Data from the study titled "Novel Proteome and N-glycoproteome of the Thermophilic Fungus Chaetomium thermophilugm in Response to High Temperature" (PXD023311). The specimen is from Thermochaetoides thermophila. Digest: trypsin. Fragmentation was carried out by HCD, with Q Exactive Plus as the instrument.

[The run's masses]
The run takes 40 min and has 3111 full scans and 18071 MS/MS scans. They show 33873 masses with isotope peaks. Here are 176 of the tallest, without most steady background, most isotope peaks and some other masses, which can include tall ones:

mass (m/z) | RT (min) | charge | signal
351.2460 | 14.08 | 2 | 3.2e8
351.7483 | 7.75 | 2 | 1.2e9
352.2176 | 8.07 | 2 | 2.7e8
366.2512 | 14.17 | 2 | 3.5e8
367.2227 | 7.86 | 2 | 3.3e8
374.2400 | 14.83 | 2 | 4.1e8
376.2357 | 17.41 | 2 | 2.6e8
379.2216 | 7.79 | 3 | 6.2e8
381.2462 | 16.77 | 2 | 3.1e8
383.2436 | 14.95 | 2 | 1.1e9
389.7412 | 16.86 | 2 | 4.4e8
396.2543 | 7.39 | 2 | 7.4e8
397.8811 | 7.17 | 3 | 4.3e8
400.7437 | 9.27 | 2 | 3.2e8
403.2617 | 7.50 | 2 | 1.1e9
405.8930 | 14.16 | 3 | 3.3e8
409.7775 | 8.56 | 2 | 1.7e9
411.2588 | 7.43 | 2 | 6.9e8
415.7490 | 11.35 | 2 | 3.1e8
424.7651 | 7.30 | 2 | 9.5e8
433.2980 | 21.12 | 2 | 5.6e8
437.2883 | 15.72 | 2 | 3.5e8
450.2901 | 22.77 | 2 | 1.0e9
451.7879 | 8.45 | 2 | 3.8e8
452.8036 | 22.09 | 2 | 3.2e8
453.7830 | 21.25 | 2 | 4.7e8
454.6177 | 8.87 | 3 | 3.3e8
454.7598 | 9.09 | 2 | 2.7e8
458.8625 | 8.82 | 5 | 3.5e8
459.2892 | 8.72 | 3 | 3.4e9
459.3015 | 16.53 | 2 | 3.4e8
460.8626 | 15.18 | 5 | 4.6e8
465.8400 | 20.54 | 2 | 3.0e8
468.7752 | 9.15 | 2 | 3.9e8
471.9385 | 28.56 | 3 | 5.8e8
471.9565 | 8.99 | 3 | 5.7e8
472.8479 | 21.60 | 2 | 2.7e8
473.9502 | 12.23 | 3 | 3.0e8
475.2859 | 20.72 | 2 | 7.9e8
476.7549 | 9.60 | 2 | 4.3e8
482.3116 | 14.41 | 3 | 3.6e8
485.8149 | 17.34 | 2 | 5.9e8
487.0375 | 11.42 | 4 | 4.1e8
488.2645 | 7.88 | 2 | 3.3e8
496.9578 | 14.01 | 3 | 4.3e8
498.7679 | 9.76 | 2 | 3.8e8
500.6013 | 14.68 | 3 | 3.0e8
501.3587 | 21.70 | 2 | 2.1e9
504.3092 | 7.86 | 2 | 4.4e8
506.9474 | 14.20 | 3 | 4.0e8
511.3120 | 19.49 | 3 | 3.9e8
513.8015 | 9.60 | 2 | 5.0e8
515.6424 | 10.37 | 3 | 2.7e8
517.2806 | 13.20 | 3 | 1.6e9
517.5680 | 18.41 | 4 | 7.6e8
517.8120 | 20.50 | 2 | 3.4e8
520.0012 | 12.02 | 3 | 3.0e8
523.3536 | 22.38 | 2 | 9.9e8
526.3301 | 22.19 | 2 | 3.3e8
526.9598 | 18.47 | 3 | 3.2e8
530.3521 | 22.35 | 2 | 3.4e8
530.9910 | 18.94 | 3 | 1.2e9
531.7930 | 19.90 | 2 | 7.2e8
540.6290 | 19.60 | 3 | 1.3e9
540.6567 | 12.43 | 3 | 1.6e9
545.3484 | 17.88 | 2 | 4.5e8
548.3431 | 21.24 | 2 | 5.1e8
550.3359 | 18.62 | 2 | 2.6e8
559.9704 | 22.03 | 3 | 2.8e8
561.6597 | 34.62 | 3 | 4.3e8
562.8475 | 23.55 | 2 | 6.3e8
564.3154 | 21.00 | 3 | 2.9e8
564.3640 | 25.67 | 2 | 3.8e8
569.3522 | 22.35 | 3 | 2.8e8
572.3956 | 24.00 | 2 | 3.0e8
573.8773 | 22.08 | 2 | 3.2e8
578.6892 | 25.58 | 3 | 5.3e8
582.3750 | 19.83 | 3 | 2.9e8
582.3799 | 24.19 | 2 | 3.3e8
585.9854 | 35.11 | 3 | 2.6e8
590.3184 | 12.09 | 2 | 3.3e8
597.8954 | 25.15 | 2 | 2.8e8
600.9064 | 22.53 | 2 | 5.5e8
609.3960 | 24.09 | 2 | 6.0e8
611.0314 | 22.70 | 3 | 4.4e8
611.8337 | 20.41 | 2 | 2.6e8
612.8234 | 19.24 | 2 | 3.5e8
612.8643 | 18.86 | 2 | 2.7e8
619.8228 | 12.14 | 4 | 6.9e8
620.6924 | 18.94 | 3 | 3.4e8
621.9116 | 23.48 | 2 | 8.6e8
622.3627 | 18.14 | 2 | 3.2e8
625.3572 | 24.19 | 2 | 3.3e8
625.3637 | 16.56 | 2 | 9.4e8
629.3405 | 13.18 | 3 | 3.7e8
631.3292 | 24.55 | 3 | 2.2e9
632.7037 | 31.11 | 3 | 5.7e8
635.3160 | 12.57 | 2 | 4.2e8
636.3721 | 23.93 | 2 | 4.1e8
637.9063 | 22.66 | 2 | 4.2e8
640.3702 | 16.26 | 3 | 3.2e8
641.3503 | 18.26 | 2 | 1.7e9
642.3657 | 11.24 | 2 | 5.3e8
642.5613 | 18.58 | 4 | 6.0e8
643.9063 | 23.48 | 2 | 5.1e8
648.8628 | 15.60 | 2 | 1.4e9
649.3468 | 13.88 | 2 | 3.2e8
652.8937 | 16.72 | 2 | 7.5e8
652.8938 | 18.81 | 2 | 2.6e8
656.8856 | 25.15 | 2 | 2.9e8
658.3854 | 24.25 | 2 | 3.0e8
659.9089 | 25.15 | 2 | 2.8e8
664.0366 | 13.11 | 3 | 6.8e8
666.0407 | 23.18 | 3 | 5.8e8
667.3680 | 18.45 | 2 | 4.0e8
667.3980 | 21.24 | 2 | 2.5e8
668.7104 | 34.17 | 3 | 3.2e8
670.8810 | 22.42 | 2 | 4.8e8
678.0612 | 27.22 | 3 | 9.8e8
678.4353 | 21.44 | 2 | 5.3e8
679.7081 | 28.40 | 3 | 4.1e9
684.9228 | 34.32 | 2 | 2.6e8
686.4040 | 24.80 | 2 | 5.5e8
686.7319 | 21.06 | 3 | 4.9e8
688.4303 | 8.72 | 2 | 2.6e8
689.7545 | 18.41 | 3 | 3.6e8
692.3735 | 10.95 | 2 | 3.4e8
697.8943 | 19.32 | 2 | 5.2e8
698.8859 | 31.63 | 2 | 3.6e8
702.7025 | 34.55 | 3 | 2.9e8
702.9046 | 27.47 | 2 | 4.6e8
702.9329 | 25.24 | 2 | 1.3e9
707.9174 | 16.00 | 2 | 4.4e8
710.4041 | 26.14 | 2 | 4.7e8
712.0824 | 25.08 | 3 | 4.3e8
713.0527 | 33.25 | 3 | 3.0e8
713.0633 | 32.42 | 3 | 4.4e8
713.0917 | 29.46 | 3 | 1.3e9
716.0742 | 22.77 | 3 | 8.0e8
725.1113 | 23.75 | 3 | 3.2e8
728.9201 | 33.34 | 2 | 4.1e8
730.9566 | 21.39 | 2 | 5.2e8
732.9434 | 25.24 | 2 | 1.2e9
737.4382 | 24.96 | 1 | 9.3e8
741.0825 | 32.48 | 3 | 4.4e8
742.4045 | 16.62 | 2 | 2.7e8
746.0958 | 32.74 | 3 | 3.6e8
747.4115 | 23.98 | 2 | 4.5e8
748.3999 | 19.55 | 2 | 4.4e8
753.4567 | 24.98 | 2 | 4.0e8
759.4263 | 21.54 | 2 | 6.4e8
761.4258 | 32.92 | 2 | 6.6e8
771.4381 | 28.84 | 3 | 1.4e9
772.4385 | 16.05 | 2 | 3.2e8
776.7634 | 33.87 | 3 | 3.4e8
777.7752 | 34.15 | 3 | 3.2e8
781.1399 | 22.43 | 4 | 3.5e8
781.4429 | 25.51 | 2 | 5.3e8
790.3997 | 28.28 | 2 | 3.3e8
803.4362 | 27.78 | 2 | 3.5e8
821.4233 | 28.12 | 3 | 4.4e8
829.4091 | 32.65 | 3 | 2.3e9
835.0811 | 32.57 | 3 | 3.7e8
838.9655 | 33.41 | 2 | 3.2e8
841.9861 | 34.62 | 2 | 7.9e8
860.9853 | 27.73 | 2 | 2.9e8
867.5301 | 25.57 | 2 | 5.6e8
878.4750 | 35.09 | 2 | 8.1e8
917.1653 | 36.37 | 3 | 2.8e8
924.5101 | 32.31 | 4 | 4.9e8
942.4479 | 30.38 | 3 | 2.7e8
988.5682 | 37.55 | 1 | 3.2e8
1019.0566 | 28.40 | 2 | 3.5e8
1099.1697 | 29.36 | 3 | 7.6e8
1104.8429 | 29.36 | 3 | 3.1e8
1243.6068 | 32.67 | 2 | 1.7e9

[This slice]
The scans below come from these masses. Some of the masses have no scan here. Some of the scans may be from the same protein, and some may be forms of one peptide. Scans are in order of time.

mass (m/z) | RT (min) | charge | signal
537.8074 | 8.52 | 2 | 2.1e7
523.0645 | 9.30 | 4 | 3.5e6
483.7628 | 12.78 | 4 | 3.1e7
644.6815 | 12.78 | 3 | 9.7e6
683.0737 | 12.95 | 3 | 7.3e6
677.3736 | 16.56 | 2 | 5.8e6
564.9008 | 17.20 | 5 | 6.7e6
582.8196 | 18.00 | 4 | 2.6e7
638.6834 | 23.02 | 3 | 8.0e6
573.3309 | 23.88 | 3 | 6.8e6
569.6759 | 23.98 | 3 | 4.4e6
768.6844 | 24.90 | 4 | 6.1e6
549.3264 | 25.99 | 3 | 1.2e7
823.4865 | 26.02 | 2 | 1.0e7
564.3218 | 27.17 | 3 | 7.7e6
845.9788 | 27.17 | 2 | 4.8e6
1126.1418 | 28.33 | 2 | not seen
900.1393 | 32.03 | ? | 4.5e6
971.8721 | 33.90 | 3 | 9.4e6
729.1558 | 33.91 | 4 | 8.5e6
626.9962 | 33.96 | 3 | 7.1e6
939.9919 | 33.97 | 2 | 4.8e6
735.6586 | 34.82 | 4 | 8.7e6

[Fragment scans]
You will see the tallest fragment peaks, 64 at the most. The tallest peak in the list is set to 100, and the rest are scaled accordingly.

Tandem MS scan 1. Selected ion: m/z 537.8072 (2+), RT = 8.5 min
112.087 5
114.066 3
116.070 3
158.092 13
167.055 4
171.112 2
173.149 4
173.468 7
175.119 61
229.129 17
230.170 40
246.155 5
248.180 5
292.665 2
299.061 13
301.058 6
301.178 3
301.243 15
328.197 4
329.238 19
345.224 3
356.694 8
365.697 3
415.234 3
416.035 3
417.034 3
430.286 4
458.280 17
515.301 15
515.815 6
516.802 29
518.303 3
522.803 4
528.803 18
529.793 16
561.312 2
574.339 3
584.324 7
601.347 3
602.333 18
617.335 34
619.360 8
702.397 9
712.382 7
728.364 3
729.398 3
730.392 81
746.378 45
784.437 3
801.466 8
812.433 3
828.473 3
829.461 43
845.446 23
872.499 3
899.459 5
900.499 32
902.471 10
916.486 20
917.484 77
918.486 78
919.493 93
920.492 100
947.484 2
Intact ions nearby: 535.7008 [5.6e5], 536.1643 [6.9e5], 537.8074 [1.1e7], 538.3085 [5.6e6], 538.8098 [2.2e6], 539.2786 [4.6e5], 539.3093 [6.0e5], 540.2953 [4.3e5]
Ion assignments:
- 175.119: y1
- 246.155: y2
- 345.224: y3
- 617.335: y6
- 746.378: y7
- 329.238: b1
- 458.280: b2
- 515.301: b3
- 602.333: b4
- 730.392: b5
- 829.461: b6
- 900.499: b7
- 158.092: y1-NH3
- 229.129: y2-NH3
- 328.197: y3-NH3
- 728.364: y7-H2O
- 584.324: b4-H2O
- 712.382: b5-H2O
- 812.433: b6-NH3
- 301.243: a1
- 430.286: a2
- 574.339: a4
- 702.397: a5
- 801.466: a6
- 872.499: a7
- 528.803: precursor-H2O++
- 171.112: int VA
- 112.087: imm(R-NH3)
- 230.170: intact tag
Top candidate: [TMT6plex]-VEGSQVAR
Estimated probability: 99%

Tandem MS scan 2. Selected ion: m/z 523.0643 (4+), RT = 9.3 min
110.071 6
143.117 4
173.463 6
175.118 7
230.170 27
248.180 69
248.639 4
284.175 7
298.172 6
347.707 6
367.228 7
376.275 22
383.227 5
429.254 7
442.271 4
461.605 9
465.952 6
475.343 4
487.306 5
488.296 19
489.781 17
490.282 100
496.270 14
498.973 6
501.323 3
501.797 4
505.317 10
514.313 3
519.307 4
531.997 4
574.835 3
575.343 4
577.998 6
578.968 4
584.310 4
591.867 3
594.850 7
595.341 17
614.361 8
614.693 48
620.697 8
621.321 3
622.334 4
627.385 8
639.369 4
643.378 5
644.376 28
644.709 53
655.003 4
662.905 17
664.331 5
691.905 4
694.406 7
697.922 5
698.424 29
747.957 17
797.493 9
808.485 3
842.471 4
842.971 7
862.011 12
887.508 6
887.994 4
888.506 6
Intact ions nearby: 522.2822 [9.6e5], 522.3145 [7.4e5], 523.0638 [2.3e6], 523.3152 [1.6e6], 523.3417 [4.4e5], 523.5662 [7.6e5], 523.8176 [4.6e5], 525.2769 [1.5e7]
Ion assignments: no ion series assigned
Top candidate: unknown

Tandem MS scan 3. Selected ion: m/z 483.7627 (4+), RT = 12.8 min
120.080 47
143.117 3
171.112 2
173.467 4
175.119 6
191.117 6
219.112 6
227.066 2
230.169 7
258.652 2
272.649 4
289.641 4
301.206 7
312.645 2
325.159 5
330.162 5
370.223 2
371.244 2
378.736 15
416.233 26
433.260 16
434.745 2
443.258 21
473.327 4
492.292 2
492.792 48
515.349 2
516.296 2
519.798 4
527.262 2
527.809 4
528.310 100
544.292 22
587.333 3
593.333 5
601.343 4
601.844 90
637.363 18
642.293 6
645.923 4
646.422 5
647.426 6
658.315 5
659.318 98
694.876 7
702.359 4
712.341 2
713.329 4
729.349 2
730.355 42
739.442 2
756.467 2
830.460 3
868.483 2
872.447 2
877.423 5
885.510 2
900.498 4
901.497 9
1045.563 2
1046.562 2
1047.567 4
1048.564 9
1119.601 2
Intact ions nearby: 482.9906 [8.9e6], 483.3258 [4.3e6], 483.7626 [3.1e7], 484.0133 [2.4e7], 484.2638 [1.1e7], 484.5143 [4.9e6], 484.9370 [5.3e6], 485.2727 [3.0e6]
Ion assignments:
- 175.119: y1
- 756.467: y4
- 378.736: y4++
- 885.510: y5
- 443.258: y5++
- 492.792: y6++
- 528.310: y7++
- 601.844: y8++
- 637.363: y9++
- 694.876: y10++
- 301.206: b1
- 416.233: b2
- 544.292: b3
- 659.318: b4
- 730.355: b5
- 877.423: b6
- 515.349: y2-NH3
- 739.442: y4-NH3
- 370.223: y4-NH3++
- 868.483: y5-NH3
- 434.745: y5-NH3++
- 519.798: y7-NH3++
- 593.333: y8-NH3++
- 527.262: b3-NH3
- 642.293: b4-NH3
- 712.341: b5-H2O
- 713.329: b5-NH3
- 516.296: a3
- 702.359: a5
- 143.117: int AV-CO
- 171.112: int AV
- 191.117: int AF-CO
- 219.112: int AF
- 120.080: imm(F)
- 230.169: intact tag
Top candidate: [TMT6plex]-ADQDAFAVESHK[TMT6plex]R
Estimated probability: 99%

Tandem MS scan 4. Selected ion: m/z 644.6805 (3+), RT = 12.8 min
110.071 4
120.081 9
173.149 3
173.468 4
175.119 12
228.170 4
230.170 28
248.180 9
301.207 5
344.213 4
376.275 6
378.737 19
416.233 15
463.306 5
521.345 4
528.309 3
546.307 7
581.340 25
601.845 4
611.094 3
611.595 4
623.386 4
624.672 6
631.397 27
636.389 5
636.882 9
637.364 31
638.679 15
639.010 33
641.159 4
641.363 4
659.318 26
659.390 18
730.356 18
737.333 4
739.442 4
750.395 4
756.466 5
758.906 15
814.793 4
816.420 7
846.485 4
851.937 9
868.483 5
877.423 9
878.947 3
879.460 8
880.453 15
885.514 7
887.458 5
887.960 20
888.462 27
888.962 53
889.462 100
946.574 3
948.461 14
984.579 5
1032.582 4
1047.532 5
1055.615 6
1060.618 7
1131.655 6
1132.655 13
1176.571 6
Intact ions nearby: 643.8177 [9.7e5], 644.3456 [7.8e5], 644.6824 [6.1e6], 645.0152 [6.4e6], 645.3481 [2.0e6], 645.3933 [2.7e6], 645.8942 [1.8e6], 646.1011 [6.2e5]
Same neutral mass as scan 3, in a different charge state and at about the same time. Shared peaks include scan 3's b6, y1, y4, y4++, y5, y7++, y8++ and y9++.
Ion assignments:
- 175.119: y1
- 756.466: y4
- 378.737: y4++
- 885.514: y5
- 984.579: y6
- 1055.615: y7
- 528.309: y7++
- 601.845: y8++
- 637.364: y9++
- 758.906: y11++
- 816.420: y12++
- 301.207: b1
- 416.233: b2
- 659.318: b4
- 730.356: b5
- 877.423: b6
- 948.461: b7
- 1047.532: b8
- 1176.571: b9
- 879.460: b12++
- 739.442: y4-NH3
- 868.483: y5-NH3
- 750.395: y11-NH3++
- 638.679: precursor-H2O+++
- 639.010: precursor-NH3+++
- 110.071: imm(H)
- 120.081: imm(F)
- 230.170: intact tag
Top candidate: [TMT6plex]-ADQDAFAVESHK[TMT6plex]R
Estimated probability: 99%

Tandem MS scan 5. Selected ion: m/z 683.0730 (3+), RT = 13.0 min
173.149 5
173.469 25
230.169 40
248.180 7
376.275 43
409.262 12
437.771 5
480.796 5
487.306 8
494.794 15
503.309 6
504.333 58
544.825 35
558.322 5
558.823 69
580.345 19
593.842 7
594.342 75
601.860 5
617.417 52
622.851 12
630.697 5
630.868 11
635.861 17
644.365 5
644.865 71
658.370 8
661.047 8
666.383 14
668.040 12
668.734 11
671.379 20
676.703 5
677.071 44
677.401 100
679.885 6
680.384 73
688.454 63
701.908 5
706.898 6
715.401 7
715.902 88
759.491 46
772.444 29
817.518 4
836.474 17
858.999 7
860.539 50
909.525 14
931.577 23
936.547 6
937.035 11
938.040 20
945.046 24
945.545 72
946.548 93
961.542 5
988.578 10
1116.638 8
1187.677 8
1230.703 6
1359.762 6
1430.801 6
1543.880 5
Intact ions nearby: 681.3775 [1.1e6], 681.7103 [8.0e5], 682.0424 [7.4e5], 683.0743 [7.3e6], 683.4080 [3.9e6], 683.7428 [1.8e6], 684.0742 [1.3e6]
Ion assignments:
- 376.275: y1
- 504.333: y2
- 617.417: y3
- 688.454: y4
- 759.491: y5
- 860.539: y6
- 931.577: y7
- 1230.703: y10
- 858.999: y12++
- 817.518: b3
- 409.262: b3++
- 437.771: b4++
- 988.578: b5
- 494.794: b5++
- 1116.638: b6
- 558.823: b6++
- 1187.677: b7
- 594.342: b7++
- 644.865: b8++
- 1359.762: b9
- 680.384: b9++
- 1430.801: b10
- 715.902: b10++
- 1543.880: b11
- 772.444: b11++
- 836.474: b12++
- 487.306: y2-NH3
- 635.861: b8-H2O++
- 671.379: b9-H2O++
- 706.898: b10-H2O++
- 677.071: precursor-H2O+++
- 677.401: precursor-NH3+++
- 658.370: int K[TMT6plex]EGN
- 230.169: intact tag
Top candidate: [TMT6plex]-TK[TMT6plex]EGNQATAALQK[TMT6plex]
Estimated probability: 98%

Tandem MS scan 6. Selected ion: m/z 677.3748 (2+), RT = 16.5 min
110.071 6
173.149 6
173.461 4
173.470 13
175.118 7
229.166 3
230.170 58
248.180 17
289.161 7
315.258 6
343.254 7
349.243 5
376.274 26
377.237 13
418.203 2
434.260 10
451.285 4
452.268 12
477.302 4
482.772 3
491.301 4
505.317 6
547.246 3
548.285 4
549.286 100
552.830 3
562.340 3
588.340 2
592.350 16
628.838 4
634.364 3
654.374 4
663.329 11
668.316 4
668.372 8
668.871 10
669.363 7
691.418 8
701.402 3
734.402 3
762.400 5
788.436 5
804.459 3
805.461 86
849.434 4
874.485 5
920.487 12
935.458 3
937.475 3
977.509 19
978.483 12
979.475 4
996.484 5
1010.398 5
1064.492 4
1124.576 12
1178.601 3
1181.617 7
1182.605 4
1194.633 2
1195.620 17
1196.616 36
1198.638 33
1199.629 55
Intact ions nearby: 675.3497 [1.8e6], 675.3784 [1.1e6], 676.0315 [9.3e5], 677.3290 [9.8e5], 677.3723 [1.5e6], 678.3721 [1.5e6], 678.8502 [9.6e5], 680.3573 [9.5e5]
Ion assignments:
- 376.274: y1
- 505.317: y2
- 592.350: y3
- 691.418: y4
- 805.461: y5
- 920.487: y6
- 977.509: y7
- 377.237: b1
- 434.260: b2
- 549.286: b3
- 663.329: b4
- 762.400: b5
- 849.434: b6
- 788.436: y5-NH3
- 349.243: a1
- 734.402: a5
- 668.372: precursor-H2O++
- 230.170: intact tag
- 668.871: precursor-H2O++ isotope
Top candidate: [TMT6plex]-FGN[Deamidated]NVSEK[TMT6plex]
Estimated probability: 99%

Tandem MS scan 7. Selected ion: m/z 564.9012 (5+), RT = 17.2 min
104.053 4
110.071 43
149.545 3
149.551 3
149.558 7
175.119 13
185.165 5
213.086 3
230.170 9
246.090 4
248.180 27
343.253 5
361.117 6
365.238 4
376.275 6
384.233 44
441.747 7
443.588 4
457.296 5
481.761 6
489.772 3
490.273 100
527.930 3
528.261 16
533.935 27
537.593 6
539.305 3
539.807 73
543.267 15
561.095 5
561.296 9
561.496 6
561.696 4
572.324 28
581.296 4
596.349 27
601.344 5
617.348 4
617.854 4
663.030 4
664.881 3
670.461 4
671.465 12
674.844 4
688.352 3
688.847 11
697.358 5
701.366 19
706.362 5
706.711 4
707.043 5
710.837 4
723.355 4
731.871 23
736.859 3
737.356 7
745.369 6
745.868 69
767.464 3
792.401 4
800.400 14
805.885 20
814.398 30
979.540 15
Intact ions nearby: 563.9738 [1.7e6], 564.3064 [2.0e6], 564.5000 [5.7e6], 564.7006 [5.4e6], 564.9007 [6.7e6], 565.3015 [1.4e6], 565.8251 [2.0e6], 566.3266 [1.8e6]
Ion assignments: no ion series assigned
Top candidate: no confident match

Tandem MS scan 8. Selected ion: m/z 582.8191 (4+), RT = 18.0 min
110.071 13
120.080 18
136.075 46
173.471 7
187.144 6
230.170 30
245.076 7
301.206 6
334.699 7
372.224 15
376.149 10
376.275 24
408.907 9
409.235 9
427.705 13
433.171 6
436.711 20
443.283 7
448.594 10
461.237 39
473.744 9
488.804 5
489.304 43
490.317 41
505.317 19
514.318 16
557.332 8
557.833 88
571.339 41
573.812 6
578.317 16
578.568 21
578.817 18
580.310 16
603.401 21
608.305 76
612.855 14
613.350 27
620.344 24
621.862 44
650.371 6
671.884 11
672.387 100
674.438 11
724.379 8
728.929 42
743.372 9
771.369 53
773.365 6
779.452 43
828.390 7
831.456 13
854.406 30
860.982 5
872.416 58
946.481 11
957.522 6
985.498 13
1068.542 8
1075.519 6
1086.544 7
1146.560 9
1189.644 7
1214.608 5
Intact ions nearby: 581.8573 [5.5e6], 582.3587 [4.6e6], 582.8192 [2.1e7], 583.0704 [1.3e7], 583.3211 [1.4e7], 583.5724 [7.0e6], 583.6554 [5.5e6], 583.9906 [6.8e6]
Ion assignments:
- 376.275: y1
- 505.317: y2
- 620.344: y3
- 489.304: y4++
- 557.833: y5++
- 372.224: y5+++
- 621.862: y6++
- 672.387: y7++
- 448.594: y7+++
- 728.929: y8++
- 779.452: y9++
- 860.982: y10++
- 301.206: b1
- 461.237: b2
- 608.305: b3
- 771.369: b4
- 872.416: b5
- 985.498: b6
- 1086.544: b7
- 1214.608: b8
- 612.855: y6-H2O++
- 613.350: y6-NH3++
- 854.406: b5-H2O
- 1068.542: b7-H2O
- 580.310: a3
- 743.372: a4
- 578.317: precursor-H2O++++
- 578.568: precursor-NH3++++
- 245.076: int DE
- 110.071: imm(H)
- 120.080: imm(F)
- 136.075: imm(Y)
- 230.170: intact tag
- 578.817: precursor-NH3++++ isotope
Top candidate: [TMT6plex]-AC[Carbamidomethyl]FYTLTQHK[TMT6plex]DEK[TMT6plex]
Estimated probability: 99%

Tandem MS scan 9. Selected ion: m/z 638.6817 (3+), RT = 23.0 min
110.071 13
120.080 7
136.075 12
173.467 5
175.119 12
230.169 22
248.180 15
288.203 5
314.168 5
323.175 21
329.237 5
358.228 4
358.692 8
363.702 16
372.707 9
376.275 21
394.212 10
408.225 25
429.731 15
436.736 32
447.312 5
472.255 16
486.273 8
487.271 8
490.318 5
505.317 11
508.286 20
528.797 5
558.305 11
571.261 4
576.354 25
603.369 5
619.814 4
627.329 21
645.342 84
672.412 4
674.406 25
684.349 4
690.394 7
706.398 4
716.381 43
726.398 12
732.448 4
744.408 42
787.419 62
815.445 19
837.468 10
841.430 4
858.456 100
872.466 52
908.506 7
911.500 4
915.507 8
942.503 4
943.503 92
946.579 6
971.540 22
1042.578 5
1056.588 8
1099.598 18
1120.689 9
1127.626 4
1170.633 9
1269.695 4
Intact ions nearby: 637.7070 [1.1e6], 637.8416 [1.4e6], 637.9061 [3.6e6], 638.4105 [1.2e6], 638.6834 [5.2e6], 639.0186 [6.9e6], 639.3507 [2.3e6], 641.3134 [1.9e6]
Ion assignments:
- 175.119: y1
- 288.203: y2
- 323.175: y4++
- 716.381: y5
- 358.692: y5++
- 787.419: y6
- 394.212: y6++
- 858.456: y7
- 429.731: y7++
- 971.540: y8
- 486.273: y8++
- 1042.578: y9
- 1099.598: y10
- 1170.633: y11
- 358.228: b1
- 487.271: b2
- 558.305: b3
- 645.342: b4
- 744.408: b5
- 815.445: b6
- 872.466: b7
- 943.503: b8
- 1056.588: b9
- 1127.626: b10
- 1269.695: b12
- 841.430: y7-NH3
- 627.329: b4-H2O
- 726.398: b5-H2O
- 915.507: a8
- 110.071: imm(H)
- 136.075: imm(Y)
- 230.169: intact tag
Top candidate: [TMT6plex]-QEASVAGAIAAAH[Carbamidomethyl]YIR
Estimated probability: 30%

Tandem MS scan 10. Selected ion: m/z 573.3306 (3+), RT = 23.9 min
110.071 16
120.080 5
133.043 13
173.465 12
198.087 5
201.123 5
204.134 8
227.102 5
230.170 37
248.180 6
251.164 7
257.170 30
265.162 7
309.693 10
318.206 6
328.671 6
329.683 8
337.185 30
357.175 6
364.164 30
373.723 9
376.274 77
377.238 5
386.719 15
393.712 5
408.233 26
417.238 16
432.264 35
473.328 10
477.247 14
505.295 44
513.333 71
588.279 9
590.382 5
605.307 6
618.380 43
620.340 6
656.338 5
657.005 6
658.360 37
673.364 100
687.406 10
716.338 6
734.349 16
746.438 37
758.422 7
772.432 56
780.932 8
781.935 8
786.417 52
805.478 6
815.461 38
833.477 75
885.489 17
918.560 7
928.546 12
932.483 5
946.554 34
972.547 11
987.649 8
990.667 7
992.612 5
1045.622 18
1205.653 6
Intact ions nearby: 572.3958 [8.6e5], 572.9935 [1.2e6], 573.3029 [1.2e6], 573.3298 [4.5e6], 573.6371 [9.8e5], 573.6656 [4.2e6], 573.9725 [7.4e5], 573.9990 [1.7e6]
Ion assignments:
- 376.274: y1
- 513.333: y2
- 257.170: y2++
- 673.364: y3
- 337.185: y3++
- 772.432: y4
- 386.719: y4++
- 972.547: y6
- 377.238: b1
- 505.295: b2
- 618.380: b3
- 746.438: b4
- 833.477: b5
- 946.554: b6
- 1045.622: b7
- 1205.653: b8
- 656.338: y3-NH3
- 328.671: y3-NH3++
- 815.461: b5-H2O
- 928.546: b6-H2O
- 590.382: a3
- 805.478: a5
- 918.560: a6
- 201.123: int SI
- 110.071: imm(H)
- 120.080: imm(F)
- 133.043: imm(C(cam))
- 230.170: intact tag
Top candidate: [TMT6plex]-FQLQSIVC[Carbamidomethyl]HK[TMT6plex]
Estimated probability: 99%

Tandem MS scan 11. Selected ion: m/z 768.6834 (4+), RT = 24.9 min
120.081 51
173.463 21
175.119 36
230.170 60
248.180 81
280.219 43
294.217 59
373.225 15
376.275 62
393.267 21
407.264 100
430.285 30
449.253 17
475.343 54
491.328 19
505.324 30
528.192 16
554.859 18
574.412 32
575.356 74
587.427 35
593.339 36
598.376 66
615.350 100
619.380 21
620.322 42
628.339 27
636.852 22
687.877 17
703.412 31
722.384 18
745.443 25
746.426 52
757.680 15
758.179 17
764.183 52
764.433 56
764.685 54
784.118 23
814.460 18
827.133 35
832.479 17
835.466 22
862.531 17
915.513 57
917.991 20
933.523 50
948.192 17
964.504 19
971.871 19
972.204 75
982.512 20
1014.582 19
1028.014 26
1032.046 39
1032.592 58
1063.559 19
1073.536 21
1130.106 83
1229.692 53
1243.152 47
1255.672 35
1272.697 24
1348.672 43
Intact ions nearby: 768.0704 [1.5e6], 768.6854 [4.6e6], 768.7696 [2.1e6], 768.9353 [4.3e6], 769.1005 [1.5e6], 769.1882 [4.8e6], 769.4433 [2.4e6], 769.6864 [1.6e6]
Ion assignments:
- 175.119: y1
- 593.339: y5
- 722.384: y6
- 835.466: y7
- 964.504: y8
- 1348.672: y12
- 917.991: y14++
- 982.512: y15++
- 1032.046: y16++
- 1130.106: y18++
- 1243.152: y20++
- 587.427: b1
- 294.217: b1++
- 407.264: b3++
- 505.324: b5++
- 554.859: b6++
- 619.380: b7++
- 862.531: b9++
- 575.356: b9+++
- 703.412: b13+++
- 746.426: b14+++
- 784.118: b15+++
- 827.133: b16+++
- 933.523: b19+++
- 764.183: precursor-H2O++++
- 764.433: precursor-NH3++++
- 120.081: imm(F)
- 230.170: intact tag
- 764.685: precursor-NH3++++ isotope
Top candidate: [TMT6plex]-K[TMT6plex]PEPVVEK[TMT6plex]EPSAEELEATFVR
Estimated probability: 99%

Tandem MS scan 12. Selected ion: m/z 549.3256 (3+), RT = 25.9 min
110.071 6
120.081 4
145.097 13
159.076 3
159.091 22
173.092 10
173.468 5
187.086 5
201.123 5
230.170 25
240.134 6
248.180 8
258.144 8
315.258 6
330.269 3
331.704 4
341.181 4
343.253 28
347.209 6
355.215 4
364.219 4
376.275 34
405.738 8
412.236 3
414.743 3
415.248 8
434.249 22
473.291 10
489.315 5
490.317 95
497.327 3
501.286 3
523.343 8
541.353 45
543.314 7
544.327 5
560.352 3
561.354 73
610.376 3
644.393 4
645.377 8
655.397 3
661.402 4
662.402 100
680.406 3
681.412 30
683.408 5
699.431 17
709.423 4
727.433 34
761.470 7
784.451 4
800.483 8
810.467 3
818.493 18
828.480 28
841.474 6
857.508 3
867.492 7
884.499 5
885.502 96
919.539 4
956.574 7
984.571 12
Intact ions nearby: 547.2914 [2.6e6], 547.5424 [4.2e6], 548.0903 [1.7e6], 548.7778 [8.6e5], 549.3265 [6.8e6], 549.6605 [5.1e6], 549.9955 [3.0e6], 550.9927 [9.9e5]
Ion assignments:
- 376.275: y1
- 490.317: y2
- 561.354: y3
- 662.402: y4
- 331.704: y4++
- 761.470: y5
- 818.493: y6
- 919.539: y7
- 343.253: b1
- 541.353: b3
- 727.433: b4
- 828.480: b5
- 885.502: b6
- 984.571: b7
- 473.291: y2-NH3
- 544.327: y3-NH3
- 644.393: y4-H2O
- 645.377: y4-NH3
- 800.483: y6-H2O
- 523.343: b3-H2O
- 709.423: b4-H2O
- 810.467: b5-H2O
- 867.492: b6-H2O
- 315.258: a1
- 857.508: a6
- 956.574: a7
- 145.097: int TA-CO
- 159.076: int TG
- 173.092: int TA
- 201.123: int VT
- 240.134: int TGV-H2O
- 258.144: int TGV
- 159.091: imm(W)
- 230.170: intact tag
Top candidate: [TMT6plex]-LPTWTGVTANK[TMT6plex]
Estimated probability: 99%

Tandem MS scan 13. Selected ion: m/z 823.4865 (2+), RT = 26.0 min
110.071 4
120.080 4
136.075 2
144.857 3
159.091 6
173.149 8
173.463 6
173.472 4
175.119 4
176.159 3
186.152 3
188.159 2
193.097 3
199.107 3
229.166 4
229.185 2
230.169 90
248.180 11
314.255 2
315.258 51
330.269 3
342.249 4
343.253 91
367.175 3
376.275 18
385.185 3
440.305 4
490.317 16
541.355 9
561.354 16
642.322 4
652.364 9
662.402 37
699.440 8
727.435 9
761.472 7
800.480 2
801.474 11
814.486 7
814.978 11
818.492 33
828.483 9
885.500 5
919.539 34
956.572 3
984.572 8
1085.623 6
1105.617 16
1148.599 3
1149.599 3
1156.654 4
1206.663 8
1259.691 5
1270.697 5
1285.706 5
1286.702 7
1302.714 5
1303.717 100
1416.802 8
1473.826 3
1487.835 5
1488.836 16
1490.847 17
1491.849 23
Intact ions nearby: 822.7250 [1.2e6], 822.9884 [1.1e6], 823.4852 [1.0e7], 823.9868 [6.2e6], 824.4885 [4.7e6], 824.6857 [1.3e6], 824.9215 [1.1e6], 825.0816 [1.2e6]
Same neutral mass as scan 12, in a different charge state and at about the same time. Recurring here: scan 12's b7, y1, y2, y3, y4, y5, y6 and y7.
Ion assignments:
- 376.275: y1
- 490.317: y2
- 561.354: y3
- 662.402: y4
- 761.472: y5
- 818.492: y6
- 919.539: y7
- 1105.617: y8
- 1206.663: y9
- 1303.717: y10
- 652.364: y10++
- 343.253: b1
- 440.305: b2
- 541.355: b3
- 727.435: b4
- 828.483: b5
- 885.500: b6
- 984.572: b7
- 1085.623: b8
- 1156.654: b9
- 1270.697: b10
- 800.480: y6-H2O
- 1285.706: y10-H2O
- 1286.702: y10-NH3
- 315.258: a1
- 699.440: a4
- 956.572: a7
- 814.486: precursor-H2O++
- 814.978: precursor-NH3++
- 199.107: int PT
- 367.175: int PTW-H2O
- 385.185: int PTW
- 642.322: int PTWTGV
- 159.091: imm(W)
- 230.169: intact tag
Top candidate: [TMT6plex]-LPTWTGVTANK[TMT6plex]
Estimated probability: 99%

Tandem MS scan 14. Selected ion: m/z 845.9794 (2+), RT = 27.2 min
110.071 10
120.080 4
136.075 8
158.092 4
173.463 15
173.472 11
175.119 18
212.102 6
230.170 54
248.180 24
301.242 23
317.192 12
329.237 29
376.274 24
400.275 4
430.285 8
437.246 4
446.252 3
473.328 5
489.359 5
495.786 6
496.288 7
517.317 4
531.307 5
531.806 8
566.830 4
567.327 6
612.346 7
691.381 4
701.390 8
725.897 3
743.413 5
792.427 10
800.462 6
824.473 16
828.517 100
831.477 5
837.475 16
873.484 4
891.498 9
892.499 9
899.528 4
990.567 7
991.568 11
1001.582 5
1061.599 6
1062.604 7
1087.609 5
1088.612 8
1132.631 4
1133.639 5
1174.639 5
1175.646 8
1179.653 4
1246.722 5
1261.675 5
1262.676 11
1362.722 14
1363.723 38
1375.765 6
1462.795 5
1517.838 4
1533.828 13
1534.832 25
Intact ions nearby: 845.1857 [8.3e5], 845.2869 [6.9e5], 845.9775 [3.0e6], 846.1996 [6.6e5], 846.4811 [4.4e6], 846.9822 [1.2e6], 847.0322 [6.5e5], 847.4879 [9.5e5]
Ion assignments:
- 175.119: y1
- 317.192: y3
- 701.390: y7
- 800.462: y8
- 899.528: y9
- 1087.609: y11
- 1174.639: y12
- 1261.675: y13
- 1362.722: y14
- 329.237: b1
- 430.285: b2
- 517.317: b3
- 691.381: b5
- 792.427: b6
- 891.498: b7
- 990.567: b8
- 1061.599: b9
- 1132.631: b10
- 158.092: y1-NH3
- 612.346: y6-H2O
- 873.484: b7-H2O
- 301.242: a1
- 230.170: intact tag
- 892.499: b7 isotope
- 1062.604: b9 isotope
- 1133.639: b10 isotope
Top candidate: [TMT6plex]-VTSSSTVVAALEAAR
Estimated probability: 99%

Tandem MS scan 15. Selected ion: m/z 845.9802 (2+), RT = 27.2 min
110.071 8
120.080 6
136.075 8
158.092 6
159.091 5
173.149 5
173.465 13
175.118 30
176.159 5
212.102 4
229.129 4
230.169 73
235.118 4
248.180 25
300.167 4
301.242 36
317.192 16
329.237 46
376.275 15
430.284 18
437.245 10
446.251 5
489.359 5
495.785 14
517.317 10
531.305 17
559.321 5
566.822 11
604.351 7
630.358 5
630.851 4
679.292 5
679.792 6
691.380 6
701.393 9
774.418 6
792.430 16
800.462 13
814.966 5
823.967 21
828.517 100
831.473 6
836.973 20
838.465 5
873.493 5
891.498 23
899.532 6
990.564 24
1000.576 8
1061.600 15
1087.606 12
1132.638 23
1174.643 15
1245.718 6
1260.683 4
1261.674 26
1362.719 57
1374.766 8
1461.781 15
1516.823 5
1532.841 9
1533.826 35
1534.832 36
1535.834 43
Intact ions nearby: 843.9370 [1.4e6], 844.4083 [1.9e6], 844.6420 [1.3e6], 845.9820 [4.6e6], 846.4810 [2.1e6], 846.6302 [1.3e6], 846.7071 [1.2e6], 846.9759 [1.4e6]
Same precursor as scan 14 and at about the same time. Recurring here: that scan's y3, y7, y8, y9, y11, y12, y13 and y14.
Ion assignments:
- 175.118: y1
- 317.192: y3
- 559.321: y5
- 630.358: y6
- 701.393: y7
- 800.462: y8
- 899.532: y9
- 1000.576: y10
- 1087.606: y11
- 1174.643: y12
- 1261.674: y13
- 1362.719: y14
- 329.237: b1
- 430.284: b2
- 517.317: b3
- 604.351: b4
- 691.380: b5
- 792.430: b6
- 891.498: b7
- 990.564: b8
- 1061.600: b9
- 1132.638: b10
- 1245.718: b11
- 1374.766: b12
- 1516.823: b14
- 158.092: y1-NH3
- 229.129: y2-NH3
- 300.167: y3-NH3
- 774.418: b6-H2O
- 873.493: b7-H2O
- 301.242: a1
- 836.973: precursor-H2O++
- 230.169: intact tag
Top candidate: [TMT6plex]-VTSSSTVVAALEAAR
Estimated probability: 99%

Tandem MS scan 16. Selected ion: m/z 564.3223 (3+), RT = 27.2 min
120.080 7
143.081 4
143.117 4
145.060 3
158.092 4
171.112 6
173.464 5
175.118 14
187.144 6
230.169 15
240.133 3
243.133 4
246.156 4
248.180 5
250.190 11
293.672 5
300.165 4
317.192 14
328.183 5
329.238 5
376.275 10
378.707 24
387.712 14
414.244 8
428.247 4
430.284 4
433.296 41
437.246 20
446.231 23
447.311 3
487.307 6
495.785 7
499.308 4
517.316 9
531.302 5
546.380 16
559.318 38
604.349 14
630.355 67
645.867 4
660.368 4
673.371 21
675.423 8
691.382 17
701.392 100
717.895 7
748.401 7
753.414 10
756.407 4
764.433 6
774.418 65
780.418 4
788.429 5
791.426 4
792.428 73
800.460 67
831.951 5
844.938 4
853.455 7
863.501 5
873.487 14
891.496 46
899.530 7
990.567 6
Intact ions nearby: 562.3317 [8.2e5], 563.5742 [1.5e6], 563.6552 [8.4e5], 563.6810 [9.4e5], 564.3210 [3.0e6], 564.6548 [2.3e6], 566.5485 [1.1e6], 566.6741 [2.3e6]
Same neutral mass as scan 15, in a different charge state and at about the same time. Recurring here: that scan's b8, y1, y3, y5, y6, y7, y8 and y9.
Ion assignments:
- 175.118: y1
- 246.156: y2
- 317.192: y3
- 446.231: y4
- 559.318: y5
- 630.355: y6
- 701.392: y7
- 800.460: y8
- 899.530: y9
- 329.238: b1
- 430.284: b2
- 517.316: b3
- 604.349: b4
- 691.382: b5
- 792.428: b6
- 891.496: b7
- 990.567: b8
- 158.092: y1-NH3
- 300.165: y3-NH3
- 499.308: b3-H2O
- 673.371: b5-H2O
- 774.418: b6-H2O
- 873.487: b7-H2O
- 764.433: a6
- 863.501: a7
- 143.081: int AA
- 143.117: int VA-CO
- 171.112: int VA
- 243.133: int LE
- 230.169: intact tag
Top candidate: [TMT6plex]-VTSSSTVVAALEAAR
Estimated probability: 99%

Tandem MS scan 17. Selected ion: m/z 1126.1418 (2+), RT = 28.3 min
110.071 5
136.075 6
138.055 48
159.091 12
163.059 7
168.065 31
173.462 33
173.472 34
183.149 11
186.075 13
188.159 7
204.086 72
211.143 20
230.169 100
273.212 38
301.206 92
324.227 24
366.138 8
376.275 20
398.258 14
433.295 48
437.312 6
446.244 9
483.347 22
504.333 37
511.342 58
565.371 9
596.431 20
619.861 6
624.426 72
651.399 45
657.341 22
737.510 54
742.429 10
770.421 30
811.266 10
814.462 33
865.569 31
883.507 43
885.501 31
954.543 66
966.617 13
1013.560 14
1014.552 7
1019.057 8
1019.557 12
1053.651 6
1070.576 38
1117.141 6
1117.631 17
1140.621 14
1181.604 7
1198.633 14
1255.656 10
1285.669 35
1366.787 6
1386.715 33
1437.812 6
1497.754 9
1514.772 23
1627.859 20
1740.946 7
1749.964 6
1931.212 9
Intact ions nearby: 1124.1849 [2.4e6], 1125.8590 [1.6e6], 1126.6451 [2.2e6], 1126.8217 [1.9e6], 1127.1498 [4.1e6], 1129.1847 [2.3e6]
Ion assignments:
- 376.275: y1
- 433.295: y2
- 504.333: y3
- 651.399: y4
- 814.462: y5
- 885.501: y6
- 1013.560: y8
- 1070.576: y9
- 1198.633: y10
- 1285.669: y11
- 1386.715: y12
- 1514.772: y13
- 1627.859: y14
- 1740.946: y15
- 301.206: b1
- 398.258: b2
- 511.342: b3
- 624.426: b4
- 737.510: b5
- 865.569: b6
- 966.617: b7
- 1053.651: b8
- 1366.787: b12
- 1437.812: b13
- 1181.604: y10-NH3
- 1497.754: y13-NH3
- 273.212: a1
- 483.347: a3
- 596.431: a4
- 1117.141: precursor-H2O++
- 1117.631: precursor-NH3++
- 183.149: int PI-CO
- 211.143: int PI
- 324.227: int PII
- 437.312: int PIIL
- 565.371: int PIILQ
- 136.075: imm(Y)
- 230.169: intact tag
Top candidate: [TMT6plex]-APIILQTSQGGAAYFAGK[TMT6plex]
Estimated probability: 99%

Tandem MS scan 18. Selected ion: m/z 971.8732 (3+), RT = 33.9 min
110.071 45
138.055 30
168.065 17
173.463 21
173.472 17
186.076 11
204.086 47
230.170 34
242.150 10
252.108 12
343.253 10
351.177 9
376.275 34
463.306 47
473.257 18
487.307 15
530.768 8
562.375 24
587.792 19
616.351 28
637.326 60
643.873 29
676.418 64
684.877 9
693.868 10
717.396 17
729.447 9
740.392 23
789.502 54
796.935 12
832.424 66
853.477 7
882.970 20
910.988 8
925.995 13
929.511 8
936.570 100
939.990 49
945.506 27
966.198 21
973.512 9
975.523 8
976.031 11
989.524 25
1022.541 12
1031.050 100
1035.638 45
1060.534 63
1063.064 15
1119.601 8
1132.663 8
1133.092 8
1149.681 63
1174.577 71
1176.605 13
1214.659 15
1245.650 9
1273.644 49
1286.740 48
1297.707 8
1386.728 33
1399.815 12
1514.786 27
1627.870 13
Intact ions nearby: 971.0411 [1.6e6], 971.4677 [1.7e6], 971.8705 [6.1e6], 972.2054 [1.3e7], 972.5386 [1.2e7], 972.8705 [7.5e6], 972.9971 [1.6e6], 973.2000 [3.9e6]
Ion assignments:
- 376.275: y1
- 463.306: y2
- 562.375: y3
- 676.418: y4
- 789.502: y5
- 936.570: y6
- 1035.638: y7
- 1149.681: y8
- 1286.740: y9
- 643.873: y9++
- 1399.815: y10
- 487.307: b3
- 616.351: b4
- 717.396: b5
- 832.424: b6
- 945.506: b7
- 1060.534: b8
- 1174.577: b9
- 1273.644: b10
- 1386.728: b11
- 1514.786: b12
- 1627.870: b13
- 882.970: b14++
- 939.990: b15++
- 989.524: b16++
- 1063.064: b17++
- 1119.601: b18++
- 1132.663: y8-NH3
- 1245.650: a10
- 966.198: precursor-NH3+++
- 242.150: int LQ
- 252.108: int HN
- 351.177: int HNV
- 110.071: imm(H)
- 230.170: intact tag
Top candidate: [TMT6plex]-SGIETDLDNVLQIHNVFLNVSK[TMT6plex]
Estimated probability: 99%

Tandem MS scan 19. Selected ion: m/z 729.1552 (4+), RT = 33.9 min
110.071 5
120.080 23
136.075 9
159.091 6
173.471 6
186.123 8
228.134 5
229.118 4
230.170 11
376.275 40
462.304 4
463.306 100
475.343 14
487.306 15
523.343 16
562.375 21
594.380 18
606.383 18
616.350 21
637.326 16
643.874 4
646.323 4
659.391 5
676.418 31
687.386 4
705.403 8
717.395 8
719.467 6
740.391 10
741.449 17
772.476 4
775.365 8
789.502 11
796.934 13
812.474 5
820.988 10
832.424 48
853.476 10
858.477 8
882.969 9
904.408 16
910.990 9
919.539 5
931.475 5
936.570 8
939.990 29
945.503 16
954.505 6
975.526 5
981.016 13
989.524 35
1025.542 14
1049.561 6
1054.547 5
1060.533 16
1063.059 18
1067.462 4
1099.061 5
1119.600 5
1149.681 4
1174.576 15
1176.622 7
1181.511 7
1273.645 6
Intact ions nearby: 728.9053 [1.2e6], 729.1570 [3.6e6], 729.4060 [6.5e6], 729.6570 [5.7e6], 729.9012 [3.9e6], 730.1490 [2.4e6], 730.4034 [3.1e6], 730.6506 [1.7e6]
The same neutral mass as scan 18, in a different charge state and at about the same time. Shared peaks include scan 18's y1, y2, y3, y4, y5, y6, y8 and y9++.
Ion assignments:
- 376.275: y1
- 463.306: y2
- 562.375: y3
- 676.418: y4
- 789.502: y5
- 936.570: y6
- 1149.681: y8
- 643.874: y9++
- 820.988: y12++
- 487.306: b3
- 616.350: b4
- 717.395: b5
- 832.424: b6
- 945.503: b7
- 1060.533: b8
- 1174.576: b9
- 1273.645: b10
- 882.969: b14++
- 939.990: b15++
- 989.524: b16++
- 1063.059: b17++
- 1119.600: b18++
- 1176.622: b19++
- 659.391: y4-NH3
- 772.476: y5-NH3
- 919.539: y6-NH3
- 812.474: y12-NH3++
- 931.475: b15-NH3++
- 981.016: b16-NH3++
- 1054.547: b17-NH3++
- 228.134: int LN
- 229.118: int DL
- 110.071: imm(H)
- 120.080: imm(F)
- 230.170: intact tag
Top candidate: [TMT6plex]-SGIETDLDNVLQIHNVFLNVSK[TMT6plex]
Estimated probability: 99%

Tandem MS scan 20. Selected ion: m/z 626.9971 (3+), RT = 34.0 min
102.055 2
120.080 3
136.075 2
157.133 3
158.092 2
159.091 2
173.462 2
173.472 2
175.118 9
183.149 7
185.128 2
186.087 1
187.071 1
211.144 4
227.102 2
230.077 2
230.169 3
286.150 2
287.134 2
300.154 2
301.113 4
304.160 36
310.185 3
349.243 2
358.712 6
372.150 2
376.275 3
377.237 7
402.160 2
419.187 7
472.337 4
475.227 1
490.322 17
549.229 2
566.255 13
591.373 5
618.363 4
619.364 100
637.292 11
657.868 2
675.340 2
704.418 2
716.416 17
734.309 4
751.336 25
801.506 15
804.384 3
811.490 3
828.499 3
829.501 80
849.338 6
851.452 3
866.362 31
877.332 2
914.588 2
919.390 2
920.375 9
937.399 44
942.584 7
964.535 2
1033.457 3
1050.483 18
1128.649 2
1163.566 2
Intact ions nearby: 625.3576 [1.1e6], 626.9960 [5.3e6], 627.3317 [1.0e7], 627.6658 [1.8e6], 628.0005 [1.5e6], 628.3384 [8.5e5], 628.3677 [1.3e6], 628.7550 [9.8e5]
Ion assignments:
- 175.118: y1
- 304.160: y2
- 419.187: y3
- 566.255: y4
- 637.292: y5
- 751.336: y6
- 866.362: y7
- 937.399: y8
- 1050.483: y9
- 1163.566: y10
- 377.237: b1
- 490.322: b2
- 619.364: b3
- 716.416: b4
- 829.501: b5
- 942.584: b6
- 1128.649: b8
- 158.092: y1-NH3
- 286.150: y2-H2O
- 287.134: y2-NH3
- 402.160: y3-NH3
- 549.229: y4-NH3
- 734.309: y6-NH3
- 849.338: y7-NH3
- 919.390: y8-H2O
- 920.375: y8-NH3
- 1033.457: y9-NH3
- 811.490: b5-H2O
- 349.243: a1
- 591.373: a3
- 801.506: a5
- 914.588: a6
- 157.133: int LA-CO
- 183.149: int PL-CO
- 185.128: int LA
- 186.087: int NA
- 187.071: int AD
- 211.144: int PL
- 227.102: int EP
- 230.077: int DN
- 300.154: int LAD
- 301.113: int ADN
- 372.150: int ADNA
- 102.055: imm(E)
- 120.080: imm(F)
- 230.169: intact tag
Top candidate: [TMT6plex]-FLEPLLADNAFDER
Estimated probability: 99%

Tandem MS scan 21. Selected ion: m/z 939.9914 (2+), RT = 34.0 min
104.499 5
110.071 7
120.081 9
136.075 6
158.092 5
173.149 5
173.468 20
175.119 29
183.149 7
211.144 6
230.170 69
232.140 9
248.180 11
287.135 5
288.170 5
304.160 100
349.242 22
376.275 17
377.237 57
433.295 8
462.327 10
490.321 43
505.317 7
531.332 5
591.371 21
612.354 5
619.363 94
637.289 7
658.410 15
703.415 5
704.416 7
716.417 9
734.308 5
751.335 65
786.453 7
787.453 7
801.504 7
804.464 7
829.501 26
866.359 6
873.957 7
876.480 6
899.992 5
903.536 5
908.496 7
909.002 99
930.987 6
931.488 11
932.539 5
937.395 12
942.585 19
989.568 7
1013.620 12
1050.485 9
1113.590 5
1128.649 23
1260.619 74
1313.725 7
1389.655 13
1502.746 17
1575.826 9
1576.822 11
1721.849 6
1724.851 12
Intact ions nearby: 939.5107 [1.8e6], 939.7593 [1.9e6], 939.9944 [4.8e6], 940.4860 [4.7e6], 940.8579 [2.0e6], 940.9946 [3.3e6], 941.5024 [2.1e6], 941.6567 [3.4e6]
The same neutral mass as scan 20, at another charge and at about the same time. Recurring here: scan 20's b8, y1, y2, y5, y6, y7, y8 and y9.
Ion assignments:
- 175.119: y1
- 304.160: y2
- 637.289: y5
- 751.335: y6
- 866.359: y7
- 937.395: y8
- 1050.485: y9
- 1260.619: y11
- 1389.655: y12
- 1502.746: y13
- 377.237: b1
- 490.321: b2
- 619.363: b3
- 716.417: b4
- 829.501: b5
- 942.585: b6
- 1013.620: b7
- 1128.649: b8
- 1313.725: b10
- 1575.826: b12
- 158.092: y1-NH3
- 287.135: y2-NH3
- 734.308: y6-NH3
- 349.242: a1
- 462.327: a2
- 591.371: a3
- 801.504: a5
- 930.987: precursor-H2O++
- 183.149: int PL-CO
- 211.144: int PL
- 120.081: imm(F)
- 230.170: intact tag
- 931.488: precursor-H2O++ isotope
- 1576.822: b12 isotope
Top candidate: [TMT6plex]-FLEPLLADNAFDER
Estimated probability: 99%

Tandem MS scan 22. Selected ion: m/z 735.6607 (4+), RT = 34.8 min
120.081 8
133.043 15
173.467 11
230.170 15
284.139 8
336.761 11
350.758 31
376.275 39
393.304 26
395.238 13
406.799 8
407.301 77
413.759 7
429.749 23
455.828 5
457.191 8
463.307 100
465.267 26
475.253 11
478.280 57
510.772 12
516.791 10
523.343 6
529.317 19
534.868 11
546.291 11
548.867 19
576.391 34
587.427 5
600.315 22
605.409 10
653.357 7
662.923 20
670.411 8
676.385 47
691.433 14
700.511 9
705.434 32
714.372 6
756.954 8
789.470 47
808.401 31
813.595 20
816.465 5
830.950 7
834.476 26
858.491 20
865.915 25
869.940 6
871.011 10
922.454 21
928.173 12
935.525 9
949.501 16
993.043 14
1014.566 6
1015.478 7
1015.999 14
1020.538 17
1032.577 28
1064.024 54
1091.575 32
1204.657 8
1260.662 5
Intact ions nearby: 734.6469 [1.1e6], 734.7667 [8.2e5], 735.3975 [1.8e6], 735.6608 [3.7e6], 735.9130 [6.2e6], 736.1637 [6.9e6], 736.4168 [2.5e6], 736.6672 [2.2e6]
Ion assignments:
- 376.275: y1
- 523.343: y2
- 670.411: y3
- 413.759: y4++
- 478.280: y5++
- 600.315: y7++
- 714.372: y9++
- 808.401: y11++
- 865.915: y12++
- 922.454: y13++
- 1064.024: y15++
- 587.427: b1
- 700.511: b2
- 350.758: b2++
- 813.595: b3
- 407.301: b3++
- 455.828: b4++
- 548.867: b5++
- 605.409: b6++
- 662.923: b7++
- 691.433: b8++
- 756.954: b9++
- 871.011: b11++
- 935.525: b12++
- 993.043: b13++
- 284.139: int PW
- 120.081: imm(F)
- 230.170: intact tag
Top candidate: [TMT6plex]-K[TMT6plex]LLPWLDGMLDEDERFFK[TMT6plex]
Estimated probability: 99%

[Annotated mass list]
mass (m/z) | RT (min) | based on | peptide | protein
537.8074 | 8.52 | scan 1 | [TMT6plex]-VEGSQVAR | Large ribosomal subunit protein bL28m (G0RYU6)
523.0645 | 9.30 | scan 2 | unknown | -
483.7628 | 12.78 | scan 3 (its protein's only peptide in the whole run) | [TMT6plex]-ADQDAFAVESHK[TMT6plex]R | acetyl-CoA C-acyltransferase (G0S994) (rests on one peptide)
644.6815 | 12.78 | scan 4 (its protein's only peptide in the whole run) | [TMT6plex]-ADQDAFAVESHK[TMT6plex]R | acetyl-CoA C-acyltransferase (G0S994) (rests on one peptide)
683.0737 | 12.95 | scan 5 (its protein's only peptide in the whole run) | [TMT6plex]-TK[TMT6plex]EGNQATAALQK[TMT6plex] | Alpha-1,6-mannosyltransferase-like protein (G0SCP0) (rests on one peptide)
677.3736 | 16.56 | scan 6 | [TMT6plex]-FGN[Deamidated]NVSEK[TMT6plex] | Large ribosomal subunit protein bL28m (G0RYU6)
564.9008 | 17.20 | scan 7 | unknown | -
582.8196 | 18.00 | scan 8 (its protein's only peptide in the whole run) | [TMT6plex]-AC[Carbamidomethyl]FYTLTQHK[TMT6plex]DEK[TMT6plex] | GOLD domain-containing protein (G0SF86) (rests on one peptide)
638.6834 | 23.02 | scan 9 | [TMT6plex]-QEASVAGAIAAAH[Carbamidomethyl]YIR (only a guess) | Fructose-bisphosphate aldolase (G0SD09), if the peptide is right
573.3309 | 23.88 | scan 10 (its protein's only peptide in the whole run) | [TMT6plex]-FQLQSIVC[Carbamidomethyl]HK[TMT6plex] | Ubiquitin carboxyl-terminal hydrolase (G0S9W4) (rests on one peptide)
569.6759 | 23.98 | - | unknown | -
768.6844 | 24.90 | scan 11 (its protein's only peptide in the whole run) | [TMT6plex]-K[TMT6plex]PEPVVEK[TMT6plex]EPSAEELEATFVR | Zinc-binding domain-containing protein (G0SE85) (rests on one peptide)
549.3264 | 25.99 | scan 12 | [TMT6plex]-LPTWTGVTANK[TMT6plex] | Ribosome maturation protein SDO1 (G0S6J6)
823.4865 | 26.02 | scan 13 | [TMT6plex]-LPTWTGVTANK[TMT6plex] | Ribosome maturation protein SDO1 (G0S6J6)
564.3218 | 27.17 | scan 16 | [TMT6plex]-VTSSSTVVAALEAAR | Fructose-bisphosphate aldolase (G0SD09)
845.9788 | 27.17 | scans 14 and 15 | [TMT6plex]-VTSSSTVVAALEAAR | Fructose-bisphosphate aldolase (G0SD09)
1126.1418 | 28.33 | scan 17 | [TMT6plex]-APIILQTSQGGAAYFAGK[TMT6plex] | Fructose-bisphosphate aldolase (G0SD09)
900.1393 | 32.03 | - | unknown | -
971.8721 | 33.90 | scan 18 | [TMT6plex]-SGIETDLDNVLQIHNVFLNVSK[TMT6plex] | Ribosome maturation protein SDO1 (G0S6J6)
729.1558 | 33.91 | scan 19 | [TMT6plex]-SGIETDLDNVLQIHNVFLNVSK[TMT6plex] | Ribosome maturation protein SDO1 (G0S6J6)
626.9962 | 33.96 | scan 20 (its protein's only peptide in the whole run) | [TMT6plex]-FLEPLLADNAFDER | Acid phosphatase-like protein (G0RZ77) (rests on one peptide)
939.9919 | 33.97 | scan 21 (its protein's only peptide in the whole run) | [TMT6plex]-FLEPLLADNAFDER | Acid phosphatase-like protein (G0RZ77) (rests on one peptide)
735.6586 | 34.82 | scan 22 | [TMT6plex]-K[TMT6plex]LLPWLDGMLDEDERFFK[TMT6plex] | Fructose-bisphosphate aldolase (G0SD09)

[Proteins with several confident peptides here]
- Scans 1 and 6: 2 peptides of Large ribosomal subunit protein bL28m (CTHT_0000620, G0RYU6, Chaetomium thermophilum). These scans cover residues 78-85 and 187-194 of its 236 residues.
- Scans 12, 13, 18 and 19: 2 peptides of Ribosome maturation protein SDO1 (CTHT_0026450, G0S6J6, Chaetomium thermophilum). These scans cover residues 41-62 and 186-196 of its 350 residues.
- Scans 14, 15, 16, 17 and 22: 3 peptides of Fructose-bisphosphate aldolase (CTHT_0050360, G0SD09, Chaetomium thermophilum). These scans cover residues 38-52, 56-73 and 117-134 of its 337 residues. Scan 9 may belong here too.